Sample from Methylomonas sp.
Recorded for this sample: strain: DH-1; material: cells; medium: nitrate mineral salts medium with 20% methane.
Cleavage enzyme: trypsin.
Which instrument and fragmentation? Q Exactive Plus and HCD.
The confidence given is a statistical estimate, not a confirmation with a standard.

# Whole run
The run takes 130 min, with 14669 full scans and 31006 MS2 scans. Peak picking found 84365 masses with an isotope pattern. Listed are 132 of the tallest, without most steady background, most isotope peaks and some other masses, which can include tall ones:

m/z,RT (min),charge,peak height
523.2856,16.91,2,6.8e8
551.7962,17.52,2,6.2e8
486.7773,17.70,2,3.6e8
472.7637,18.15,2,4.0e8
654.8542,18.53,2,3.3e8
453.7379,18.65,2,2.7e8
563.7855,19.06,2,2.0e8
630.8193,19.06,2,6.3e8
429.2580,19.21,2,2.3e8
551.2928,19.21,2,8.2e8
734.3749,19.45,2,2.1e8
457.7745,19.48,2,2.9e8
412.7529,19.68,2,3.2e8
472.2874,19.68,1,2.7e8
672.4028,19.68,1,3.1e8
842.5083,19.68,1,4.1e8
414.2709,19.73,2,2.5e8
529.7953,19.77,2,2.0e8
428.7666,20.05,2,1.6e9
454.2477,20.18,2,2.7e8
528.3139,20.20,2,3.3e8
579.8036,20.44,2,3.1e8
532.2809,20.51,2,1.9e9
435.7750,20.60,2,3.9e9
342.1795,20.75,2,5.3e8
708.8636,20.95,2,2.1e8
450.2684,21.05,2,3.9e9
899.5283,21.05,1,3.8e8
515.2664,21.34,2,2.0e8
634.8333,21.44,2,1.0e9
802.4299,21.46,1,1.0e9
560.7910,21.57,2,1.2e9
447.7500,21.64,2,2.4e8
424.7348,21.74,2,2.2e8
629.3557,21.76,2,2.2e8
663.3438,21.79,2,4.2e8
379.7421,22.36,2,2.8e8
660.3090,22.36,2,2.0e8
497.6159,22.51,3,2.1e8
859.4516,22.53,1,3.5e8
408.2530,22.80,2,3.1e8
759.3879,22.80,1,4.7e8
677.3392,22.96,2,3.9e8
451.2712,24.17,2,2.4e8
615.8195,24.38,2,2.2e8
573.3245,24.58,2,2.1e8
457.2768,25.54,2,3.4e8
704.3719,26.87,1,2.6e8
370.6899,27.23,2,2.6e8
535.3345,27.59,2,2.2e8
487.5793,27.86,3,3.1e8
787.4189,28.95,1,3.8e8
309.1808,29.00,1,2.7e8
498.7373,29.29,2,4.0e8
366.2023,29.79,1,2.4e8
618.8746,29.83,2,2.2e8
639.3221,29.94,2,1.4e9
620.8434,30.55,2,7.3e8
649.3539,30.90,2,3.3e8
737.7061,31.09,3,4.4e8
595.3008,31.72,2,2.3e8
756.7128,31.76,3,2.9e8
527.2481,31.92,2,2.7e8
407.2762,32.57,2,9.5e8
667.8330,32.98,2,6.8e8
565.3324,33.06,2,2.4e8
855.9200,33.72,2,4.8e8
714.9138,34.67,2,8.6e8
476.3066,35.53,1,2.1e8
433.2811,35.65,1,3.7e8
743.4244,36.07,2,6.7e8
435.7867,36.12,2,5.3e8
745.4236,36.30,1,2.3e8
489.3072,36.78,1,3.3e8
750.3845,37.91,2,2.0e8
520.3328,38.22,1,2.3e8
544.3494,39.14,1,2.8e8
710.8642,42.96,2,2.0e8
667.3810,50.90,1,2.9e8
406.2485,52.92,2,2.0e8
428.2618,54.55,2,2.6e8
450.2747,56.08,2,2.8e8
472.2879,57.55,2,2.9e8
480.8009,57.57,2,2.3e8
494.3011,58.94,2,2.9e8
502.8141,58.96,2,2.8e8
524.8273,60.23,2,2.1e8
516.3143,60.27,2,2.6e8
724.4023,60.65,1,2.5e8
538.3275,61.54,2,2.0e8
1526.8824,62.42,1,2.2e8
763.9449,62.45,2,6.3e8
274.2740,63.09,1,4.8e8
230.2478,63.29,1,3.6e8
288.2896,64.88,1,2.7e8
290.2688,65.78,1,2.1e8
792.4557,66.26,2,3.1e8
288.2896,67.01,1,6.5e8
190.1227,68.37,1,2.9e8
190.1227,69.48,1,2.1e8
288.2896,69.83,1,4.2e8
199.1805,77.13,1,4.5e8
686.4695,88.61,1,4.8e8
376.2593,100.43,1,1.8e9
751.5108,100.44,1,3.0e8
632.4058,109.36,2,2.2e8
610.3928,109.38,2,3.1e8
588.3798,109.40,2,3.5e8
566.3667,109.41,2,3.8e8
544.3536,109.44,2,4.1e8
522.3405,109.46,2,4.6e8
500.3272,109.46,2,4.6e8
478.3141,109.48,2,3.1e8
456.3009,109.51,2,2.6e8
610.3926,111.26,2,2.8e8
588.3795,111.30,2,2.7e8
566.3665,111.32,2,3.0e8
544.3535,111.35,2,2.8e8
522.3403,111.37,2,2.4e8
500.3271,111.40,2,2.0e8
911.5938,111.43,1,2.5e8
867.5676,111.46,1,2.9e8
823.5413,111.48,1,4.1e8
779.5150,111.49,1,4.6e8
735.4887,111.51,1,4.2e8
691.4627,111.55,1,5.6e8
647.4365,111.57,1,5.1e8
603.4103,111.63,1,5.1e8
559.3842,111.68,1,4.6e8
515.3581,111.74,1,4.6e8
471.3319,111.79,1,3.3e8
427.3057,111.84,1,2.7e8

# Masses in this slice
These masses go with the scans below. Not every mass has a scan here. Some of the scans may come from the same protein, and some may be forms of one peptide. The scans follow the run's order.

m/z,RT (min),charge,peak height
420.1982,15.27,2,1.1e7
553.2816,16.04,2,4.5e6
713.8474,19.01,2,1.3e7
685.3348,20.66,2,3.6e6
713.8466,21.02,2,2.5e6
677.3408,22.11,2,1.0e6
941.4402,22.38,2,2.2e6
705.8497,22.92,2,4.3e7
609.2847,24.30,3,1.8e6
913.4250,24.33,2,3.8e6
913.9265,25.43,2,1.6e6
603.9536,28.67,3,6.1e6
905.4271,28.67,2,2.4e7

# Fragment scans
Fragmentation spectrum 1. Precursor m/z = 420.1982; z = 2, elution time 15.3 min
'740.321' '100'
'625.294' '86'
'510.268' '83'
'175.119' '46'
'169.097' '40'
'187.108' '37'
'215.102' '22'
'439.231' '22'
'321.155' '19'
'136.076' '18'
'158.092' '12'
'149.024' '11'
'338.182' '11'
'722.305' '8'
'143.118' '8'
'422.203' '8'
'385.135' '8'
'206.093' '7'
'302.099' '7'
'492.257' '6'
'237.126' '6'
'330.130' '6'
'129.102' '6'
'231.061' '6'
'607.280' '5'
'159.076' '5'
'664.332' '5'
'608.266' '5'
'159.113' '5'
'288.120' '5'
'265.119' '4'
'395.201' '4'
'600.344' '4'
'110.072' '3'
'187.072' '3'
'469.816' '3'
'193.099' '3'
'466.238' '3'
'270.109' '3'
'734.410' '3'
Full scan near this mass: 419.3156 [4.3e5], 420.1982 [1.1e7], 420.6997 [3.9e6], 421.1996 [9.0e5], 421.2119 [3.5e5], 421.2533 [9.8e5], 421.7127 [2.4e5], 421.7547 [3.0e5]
Explained peaks:
y1 +R: 175.119
y2 +Y: 338.182
y3 +T: 439.231
y4 +A: 510.268
y5 +D: 625.294
y6 +D: 740.321
b2 +VD: 215.102
b3 +D: 330.130
y1-NH3: 158.092
y2-NH3: 321.155
y3-NH3: 422.203
y4-H2O: 492.257
y5-H2O: 607.280
y5-NH3: 608.266
y6-H2O: 722.305
a2: 187.108
internal DA-CO: 159.076
internal DA: 187.072
internal DD: 231.061
internal TY-CO: 237.126
internal TY: 265.119
internal DAT-H2O: 270.109
internal DAT: 288.120
internal DDA: 302.099
immonium Y: 136.076
Candidate: VDDATYR, 99%

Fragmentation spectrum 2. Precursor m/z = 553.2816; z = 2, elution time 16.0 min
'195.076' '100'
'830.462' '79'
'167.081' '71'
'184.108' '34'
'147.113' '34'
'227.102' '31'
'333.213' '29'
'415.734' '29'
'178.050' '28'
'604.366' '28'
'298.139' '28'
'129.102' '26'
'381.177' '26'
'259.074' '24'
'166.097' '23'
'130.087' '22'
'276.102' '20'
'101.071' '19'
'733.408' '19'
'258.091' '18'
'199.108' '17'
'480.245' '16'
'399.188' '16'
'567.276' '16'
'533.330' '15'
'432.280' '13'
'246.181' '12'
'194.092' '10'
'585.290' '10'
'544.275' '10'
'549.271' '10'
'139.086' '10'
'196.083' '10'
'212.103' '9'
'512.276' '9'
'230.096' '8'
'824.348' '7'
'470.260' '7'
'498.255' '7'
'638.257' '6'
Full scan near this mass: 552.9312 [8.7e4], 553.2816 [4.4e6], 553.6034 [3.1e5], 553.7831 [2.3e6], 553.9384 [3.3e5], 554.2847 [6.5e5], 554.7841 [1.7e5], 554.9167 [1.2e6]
Explained peaks:
y1 +K: 147.113
y2 +V: 246.181
y3 +S: 333.213
y4 +V: 432.280
y5 +T: 533.330
y6 +A: 604.366
y7 +E: 733.408
y8 +P: 830.462
y8^2+: 415.734
b2 +QM(ox): 276.102
y1-H2O: 129.102
y1-NH3: 130.087
y9-H2O^2+: 480.245
b2-CH4SO: 212.103
b2-H2O: 258.091
b2-NH3: 259.074
a1: 101.071
precursor-H2O^2+: 544.275
internal PE-CO: 199.108
internal PE: 227.102
internal PEA: 298.139
internal PEAT: 399.188
internal PEATV: 498.255
internal PEATVS: 585.290
Candidate: QM(ox)PEATVSVK, 99%

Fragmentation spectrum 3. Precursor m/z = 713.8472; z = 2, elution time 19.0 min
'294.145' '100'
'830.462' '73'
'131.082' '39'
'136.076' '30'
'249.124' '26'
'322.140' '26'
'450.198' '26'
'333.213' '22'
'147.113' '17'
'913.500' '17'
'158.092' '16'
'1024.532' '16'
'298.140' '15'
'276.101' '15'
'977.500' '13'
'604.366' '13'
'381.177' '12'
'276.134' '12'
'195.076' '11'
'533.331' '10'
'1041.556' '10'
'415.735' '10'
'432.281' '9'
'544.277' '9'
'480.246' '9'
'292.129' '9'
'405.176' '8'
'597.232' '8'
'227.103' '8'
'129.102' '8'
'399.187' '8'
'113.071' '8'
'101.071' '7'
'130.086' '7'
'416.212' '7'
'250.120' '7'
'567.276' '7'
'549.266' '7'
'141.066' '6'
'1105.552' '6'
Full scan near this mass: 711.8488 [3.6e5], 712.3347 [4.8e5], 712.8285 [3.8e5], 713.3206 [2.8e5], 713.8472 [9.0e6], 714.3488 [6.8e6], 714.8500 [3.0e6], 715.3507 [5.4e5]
Against scan 2, the neutral mass is about 321.13 Da heavier. Recurring here: that scan's y1, y3, y4, y5, y6, y8 and y8^2+. Moved by the same mass: that scan's b2 to 597.232 (b4 here).
Explained peaks:
y1 +K: 147.113
y3 +SV: 333.213
y4 +V: 432.281
y5 +T: 533.331
y6 +A: 604.366
y8 +PE: 830.462
y8^2+: 415.735
y9 +M(ox): 977.500
y10 +Q: 1105.552
b2 +(cam)-TY: 322.140
b3 +Q: 450.198
b4 +M(ox): 597.232
y1-H2O: 129.102
y1-NH3: 130.086
y9-CH4SO: 913.500
y9-H2O^2+: 480.246
y10-CH4SO: 1041.556
y10-H2O^2+: 544.277
a1: 131.082
a2: 294.145
internal PE: 227.103
internal QM(ox): 276.101
internal YQ: 292.129
internal PEA: 298.140
internal PEAT: 399.187
immonium Q: 101.071
immonium Y: 136.076
Candidate: (cam)-TYQM(ox)PEATVSVK, 70%

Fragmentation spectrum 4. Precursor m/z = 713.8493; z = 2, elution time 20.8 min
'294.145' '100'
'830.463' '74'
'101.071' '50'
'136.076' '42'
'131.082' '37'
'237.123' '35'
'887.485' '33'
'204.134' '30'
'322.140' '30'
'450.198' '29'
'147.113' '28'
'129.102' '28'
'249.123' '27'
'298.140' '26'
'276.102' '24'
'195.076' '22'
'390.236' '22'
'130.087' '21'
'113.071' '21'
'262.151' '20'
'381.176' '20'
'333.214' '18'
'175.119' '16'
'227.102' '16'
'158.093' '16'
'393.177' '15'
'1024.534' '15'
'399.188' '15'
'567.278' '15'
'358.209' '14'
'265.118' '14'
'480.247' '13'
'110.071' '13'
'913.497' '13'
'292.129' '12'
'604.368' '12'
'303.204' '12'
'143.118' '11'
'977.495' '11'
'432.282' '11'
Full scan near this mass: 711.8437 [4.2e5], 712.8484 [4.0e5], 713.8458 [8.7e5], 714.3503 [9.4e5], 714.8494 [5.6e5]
Relative to scan 2, the neutral mass is about 321.14 Da heavier. The peaks in common include that scan's y1, y3, y4, y6 and y8.
Explained peaks:
y1 +K: 147.113
y3 +SV: 333.214
y4 +V: 432.282
y6 +AT: 604.368
y8 +PE: 830.463
y9 +M(ox): 977.495
b2 +(cam)-TY: 322.140
b3 +Q: 450.198
y1-H2O: 129.102
y1-NH3: 130.087
y9-CH4SO: 913.497
y9-H2O^2+: 480.247
a1: 131.082
a2: 294.145
internal PE: 227.102
internal QM(ox): 276.102
internal YQ: 292.129
internal PEA: 298.140
internal PEAT: 399.188
immonium Q: 101.071
immonium Y: 136.076
Candidate: (cam)-TYQM(ox)PEATVSVK, 65%

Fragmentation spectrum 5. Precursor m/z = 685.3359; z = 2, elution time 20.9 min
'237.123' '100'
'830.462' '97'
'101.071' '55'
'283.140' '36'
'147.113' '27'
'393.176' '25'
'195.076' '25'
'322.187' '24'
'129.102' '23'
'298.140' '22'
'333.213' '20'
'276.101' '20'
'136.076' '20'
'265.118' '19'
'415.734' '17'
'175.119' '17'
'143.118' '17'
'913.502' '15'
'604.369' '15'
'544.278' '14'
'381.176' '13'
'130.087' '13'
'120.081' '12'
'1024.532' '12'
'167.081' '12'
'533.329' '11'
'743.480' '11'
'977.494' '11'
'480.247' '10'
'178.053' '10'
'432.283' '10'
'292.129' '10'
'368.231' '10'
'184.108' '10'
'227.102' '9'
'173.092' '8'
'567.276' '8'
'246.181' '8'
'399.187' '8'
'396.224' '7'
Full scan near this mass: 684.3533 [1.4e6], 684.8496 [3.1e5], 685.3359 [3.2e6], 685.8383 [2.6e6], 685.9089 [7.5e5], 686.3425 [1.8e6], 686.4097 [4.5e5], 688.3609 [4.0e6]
Compared with scan 2, this peptide measures about 264.11 Da heavier. Recurring here: scan 2's y1, y2, y3, y4, y5, y6, y8 and y8^2+.
Explained peaks:
y1 +K: 147.113
y2 +V: 246.181
y3 +S: 333.213
y4 +V: 432.283
y5 +T: 533.329
y6 +A: 604.369
y8 +PE: 830.462
y8^2+: 415.734
y9 +M(ox): 977.494
b2 +TY: 265.118
b3 +Q: 393.176
y1-H2O: 129.102
y1-NH3: 130.087
y9-CH4SO: 913.502
y9-H2O^2+: 480.247
y10-H2O^2+: 544.278
a2: 237.123
internal AT: 173.092
internal PE: 227.102
internal QM(ox): 276.101
internal YQ: 292.129
internal PEA: 298.140
internal PEAT: 399.187
immonium Q: 101.071
immonium Y: 136.076
Candidate: TYQM(ox)PEATVSVK, 99%

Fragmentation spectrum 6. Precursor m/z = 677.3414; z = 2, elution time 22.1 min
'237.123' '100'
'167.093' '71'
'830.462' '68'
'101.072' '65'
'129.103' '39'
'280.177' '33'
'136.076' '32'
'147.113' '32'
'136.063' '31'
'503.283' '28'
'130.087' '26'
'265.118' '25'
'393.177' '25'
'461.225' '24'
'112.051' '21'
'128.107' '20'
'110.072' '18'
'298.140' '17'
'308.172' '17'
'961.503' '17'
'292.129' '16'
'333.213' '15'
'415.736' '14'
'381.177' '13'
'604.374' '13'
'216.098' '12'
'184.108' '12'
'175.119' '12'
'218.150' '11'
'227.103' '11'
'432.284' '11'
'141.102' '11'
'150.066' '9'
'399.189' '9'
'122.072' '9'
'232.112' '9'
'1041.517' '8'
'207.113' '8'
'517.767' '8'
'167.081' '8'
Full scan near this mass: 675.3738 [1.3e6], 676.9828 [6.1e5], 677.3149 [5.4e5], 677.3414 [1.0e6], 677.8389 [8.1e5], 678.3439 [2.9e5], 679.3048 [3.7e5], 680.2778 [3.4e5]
Relative to scan 5, this peptide measures about 15.99 Da lighter. The peaks in common include scan 5's b2, b3, y1, y3, y4, y8 and y8^2+. Shifted by that mass: that scan's y9 to 961.503.
Explained peaks:
y1 +K: 147.113
y3 +SV: 333.213
y4 +V: 432.284
y8: 830.462
y8^2+: 415.736
y9 +M: 961.503
b2 +TY: 265.118
b3 +Q: 393.177
y1-H2O: 129.103
y1-NH3: 130.087
a2: 237.123
internal PE: 227.103
internal YQ: 292.129
internal PEA: 298.140
internal PEAT: 399.189
immonium Q: 101.072
immonium Y: 136.076
Candidate: TYQMPEATVSVK, 99%

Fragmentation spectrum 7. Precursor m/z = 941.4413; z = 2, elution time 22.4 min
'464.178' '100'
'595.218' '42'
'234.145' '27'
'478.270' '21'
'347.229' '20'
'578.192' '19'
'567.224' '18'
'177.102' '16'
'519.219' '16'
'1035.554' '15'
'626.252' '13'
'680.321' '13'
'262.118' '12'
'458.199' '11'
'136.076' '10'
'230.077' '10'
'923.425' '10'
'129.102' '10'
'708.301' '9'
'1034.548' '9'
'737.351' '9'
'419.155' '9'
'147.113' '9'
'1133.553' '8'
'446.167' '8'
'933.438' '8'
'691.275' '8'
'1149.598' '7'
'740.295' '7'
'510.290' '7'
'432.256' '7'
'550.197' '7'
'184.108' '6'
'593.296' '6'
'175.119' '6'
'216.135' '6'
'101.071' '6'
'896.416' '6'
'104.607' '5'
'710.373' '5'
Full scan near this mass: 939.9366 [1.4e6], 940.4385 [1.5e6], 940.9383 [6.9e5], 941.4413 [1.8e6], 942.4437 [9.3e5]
Explained peaks:
y1 +R: 175.119
y4 +SAV: 432.256
y9: 933.438
y11 +TV: 1133.553
a1: 101.071
Candidate: (cam)-AMQM(ox)TLTVTNNGDSAVR, 25% or (cam)-AM(ox)QMTLTVTNNGDSAVR, 10%
Positional isomers that this scan does not fully resolve.

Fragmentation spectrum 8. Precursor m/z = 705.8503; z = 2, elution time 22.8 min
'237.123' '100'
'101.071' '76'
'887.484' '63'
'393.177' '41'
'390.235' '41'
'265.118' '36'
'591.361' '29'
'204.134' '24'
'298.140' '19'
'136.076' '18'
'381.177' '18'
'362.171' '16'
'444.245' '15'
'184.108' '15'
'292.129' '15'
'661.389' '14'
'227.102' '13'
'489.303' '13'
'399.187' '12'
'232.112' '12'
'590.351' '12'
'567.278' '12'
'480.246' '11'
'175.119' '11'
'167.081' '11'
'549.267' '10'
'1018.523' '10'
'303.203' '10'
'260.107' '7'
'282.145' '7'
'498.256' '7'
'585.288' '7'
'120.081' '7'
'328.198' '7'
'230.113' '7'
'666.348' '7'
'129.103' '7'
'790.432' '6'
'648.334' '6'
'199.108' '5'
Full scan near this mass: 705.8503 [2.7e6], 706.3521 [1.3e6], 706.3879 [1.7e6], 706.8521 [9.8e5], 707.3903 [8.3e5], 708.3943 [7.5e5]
Explained peaks: none made
Candidate: no confident match

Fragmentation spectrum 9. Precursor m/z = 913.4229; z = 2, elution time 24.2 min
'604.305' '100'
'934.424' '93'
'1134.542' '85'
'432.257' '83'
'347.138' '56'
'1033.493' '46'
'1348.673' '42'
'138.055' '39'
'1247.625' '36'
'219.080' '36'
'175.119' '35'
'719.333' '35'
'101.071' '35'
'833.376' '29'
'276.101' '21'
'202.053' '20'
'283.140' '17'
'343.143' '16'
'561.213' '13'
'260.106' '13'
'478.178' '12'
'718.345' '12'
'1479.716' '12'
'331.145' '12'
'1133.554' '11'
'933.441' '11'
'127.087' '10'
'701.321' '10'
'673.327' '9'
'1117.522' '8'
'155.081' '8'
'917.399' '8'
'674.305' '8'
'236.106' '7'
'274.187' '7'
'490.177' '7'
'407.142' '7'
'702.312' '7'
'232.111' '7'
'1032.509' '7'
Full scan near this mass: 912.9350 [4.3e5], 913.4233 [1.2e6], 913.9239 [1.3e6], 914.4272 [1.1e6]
Explained peaks:
y1 +R: 175.119
y2 +V: 274.187
y4 +SA: 432.257
y6 +GD: 604.305
y7 +N(deam): 719.333
y8 +N: 833.376
y9 +T: 934.424
y10 +V: 1033.493
y11 +T: 1134.542
y12 +L: 1247.625
y13 +T: 1348.673
y14 +M: 1479.716
b2 +AM(ox): 219.080
b3 +Q: 347.138
b4 +M: 478.178
y7-H2O: 701.321
y7-NH3: 702.312
y9-NH3: 917.399
y11-NH3: 1117.522
b2-CH4SO: 155.081
b3-CH4SO: 283.140
b5-H2O: 561.213
b6-H2O: 674.305
internal QM-CO: 232.111
internal QM: 260.106
internal M(ox)Q: 276.101
internal M(ox)QM: 407.142
immonium Q: 101.071
Candidate: AM(ox)QMTLTVTNN(deam)GDSAVR, 90% or AM(ox)QMTLTVTN(deam)NGDSAVR, 10%
Positional isomers that this scan does not fully resolve.

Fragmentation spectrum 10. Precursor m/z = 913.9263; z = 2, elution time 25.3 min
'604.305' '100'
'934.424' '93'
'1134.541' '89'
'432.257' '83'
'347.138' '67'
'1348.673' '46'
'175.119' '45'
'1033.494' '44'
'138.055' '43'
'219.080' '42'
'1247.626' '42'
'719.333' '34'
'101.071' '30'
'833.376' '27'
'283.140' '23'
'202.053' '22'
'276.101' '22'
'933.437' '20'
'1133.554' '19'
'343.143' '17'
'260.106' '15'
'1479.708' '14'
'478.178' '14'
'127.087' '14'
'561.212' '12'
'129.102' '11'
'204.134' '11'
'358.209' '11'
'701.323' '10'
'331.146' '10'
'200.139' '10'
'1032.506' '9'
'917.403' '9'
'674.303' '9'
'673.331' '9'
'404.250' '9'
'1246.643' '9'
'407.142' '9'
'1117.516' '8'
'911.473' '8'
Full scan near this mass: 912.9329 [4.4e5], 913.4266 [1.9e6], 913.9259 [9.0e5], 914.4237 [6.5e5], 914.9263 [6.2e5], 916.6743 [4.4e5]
Explained peaks:
y1 +R: 175.119
y4 +SAV: 432.257
y6 +GD: 604.305
y7 +N(deam): 719.333
y8 +N: 833.376
y9 +T: 934.424
y10 +V: 1033.494
y11 +T: 1134.541
y12 +L: 1247.626
y13 +T: 1348.673
y14 +M: 1479.708
b2 +AM(ox): 219.080
b3 +Q: 347.138
b4 +M: 478.178
y7-H2O: 701.323
y9-NH3: 917.403
y11-NH3: 1117.516
b3-CH4SO: 283.140
b5-H2O: 561.212
b6-H2O: 674.303
internal QM: 260.106
internal M(ox)Q: 276.101
internal M(ox)QM: 407.142
immonium Q: 101.071
Candidate: AM(ox)QMTLTVTNN(deam)GDSAVR via the M+1 peak, 90%

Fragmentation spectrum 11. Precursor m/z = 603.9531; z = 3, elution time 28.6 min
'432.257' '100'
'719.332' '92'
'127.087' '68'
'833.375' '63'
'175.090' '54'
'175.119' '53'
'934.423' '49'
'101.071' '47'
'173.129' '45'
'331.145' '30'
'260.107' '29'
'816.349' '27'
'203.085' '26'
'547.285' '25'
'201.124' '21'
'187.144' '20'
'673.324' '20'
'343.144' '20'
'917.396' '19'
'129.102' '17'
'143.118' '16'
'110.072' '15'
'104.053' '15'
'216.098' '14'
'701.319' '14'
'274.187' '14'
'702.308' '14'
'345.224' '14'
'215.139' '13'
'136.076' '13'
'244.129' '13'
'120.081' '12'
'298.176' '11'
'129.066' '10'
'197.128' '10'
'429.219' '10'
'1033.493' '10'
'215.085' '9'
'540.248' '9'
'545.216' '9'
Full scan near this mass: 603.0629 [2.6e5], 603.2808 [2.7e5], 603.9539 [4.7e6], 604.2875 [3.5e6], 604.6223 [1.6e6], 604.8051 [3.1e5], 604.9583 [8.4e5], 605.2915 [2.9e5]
Against scan 9, this peptide measures about 15.99 Da lighter. Recurring here: scan 9's y1, y2, y4, y7, y8, y9 and y10. Moved by the same mass: that scan's b2 to 203.085, b3 to 331.145.
Explained peaks:
y1 +R: 175.119
y2 +V: 274.187
y3 +A: 345.224
y4 +S: 432.257
y5 +D: 547.285
y7 +N(deam)G: 719.332
y8 +N: 833.375
y9 +T: 934.423
y10 +V: 1033.493
b2 +AM: 203.085
b3 +Q: 331.145
y7-H2O: 701.319
y7-NH3: 702.308
y8-NH3: 816.349
y9-NH3: 917.396
b5-H2O: 545.216
a2: 175.090
internal TV-CO: 173.129
internal TL-CO: 187.144
internal TL-H2O: 197.128
internal TV: 201.124
internal TL: 215.139
internal TN: 216.098
internal MQ: 260.107
immonium Q: 101.071
immonium M: 104.053
Candidate: AMQMTLTVTNN(deam)GDSAVR, 90%

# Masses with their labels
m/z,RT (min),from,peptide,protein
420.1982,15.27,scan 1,VDDATYR,Methane monooxygenase/ammonia monooxygenase subunit B (A0A291IPR5)
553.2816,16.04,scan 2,QM(ox)PEATVSVK,Methane monooxygenase/ammonia monooxygenase subunit B (A0A291IPR5)
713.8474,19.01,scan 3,(cam)-TYQM(ox)PEATVSVK (uncertain),"Methane monooxygenase/ammonia monooxygenase subunit B (A0A291IPR5), if the peptide is right"
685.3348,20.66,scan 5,TYQM(ox)PEATVSVK,Methane monooxygenase/ammonia monooxygenase subunit B (A0A291IPR5)
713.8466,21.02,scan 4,(cam)-TYQM(ox)PEATVSVK (uncertain),"Methane monooxygenase/ammonia monooxygenase subunit B (A0A291IPR5), if the peptide is right"
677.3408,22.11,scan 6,TYQMPEATVSVK,Methane monooxygenase/ammonia monooxygenase subunit B (A0A291IPR5)
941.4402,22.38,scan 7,(cam)-AMQM(ox)TLTVTNNGDSAVR (only a guess),"Methane monooxygenase/ammonia monooxygenase subunit B (A0A291IPR5), if the peptide is right"
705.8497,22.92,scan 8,unknown,-
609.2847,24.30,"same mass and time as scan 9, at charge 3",AM(ox)QMTLTVTNN(deam)GDSAVR (site uncertain),Methane monooxygenase/ammonia monooxygenase subunit B (A0A291IPR5)
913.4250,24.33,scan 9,AM(ox)QMTLTVTNN(deam)GDSAVR (site uncertain),Methane monooxygenase/ammonia monooxygenase subunit B (A0A291IPR5)
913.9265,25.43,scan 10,AM(ox)QMTLTVTNN(deam)GDSAVR via the M+1 peak,Methane monooxygenase/ammonia monooxygenase subunit B (A0A291IPR5)
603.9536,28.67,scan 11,AMQMTLTVTNN(deam)GDSAVR,Methane monooxygenase/ammonia monooxygenase subunit B (A0A291IPR5)
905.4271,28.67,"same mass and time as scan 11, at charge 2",AMQMTLTVTNN(deam)GDSAVR,Methane monooxygenase/ammonia monooxygenase subunit B (A0A291IPR5)

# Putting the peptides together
- Scans 1, 2, 5, 6, 9, 10 and 11: 4 peptides of Methane monooxygenase/ammonia monooxygenase subunit B (A1356_09490, A0A291IPR5, Methylomonas koyamae). These scans cover residues 274-292 and 297-313 of its 414 residues. Scans 3, 4 and 7 may belong here too.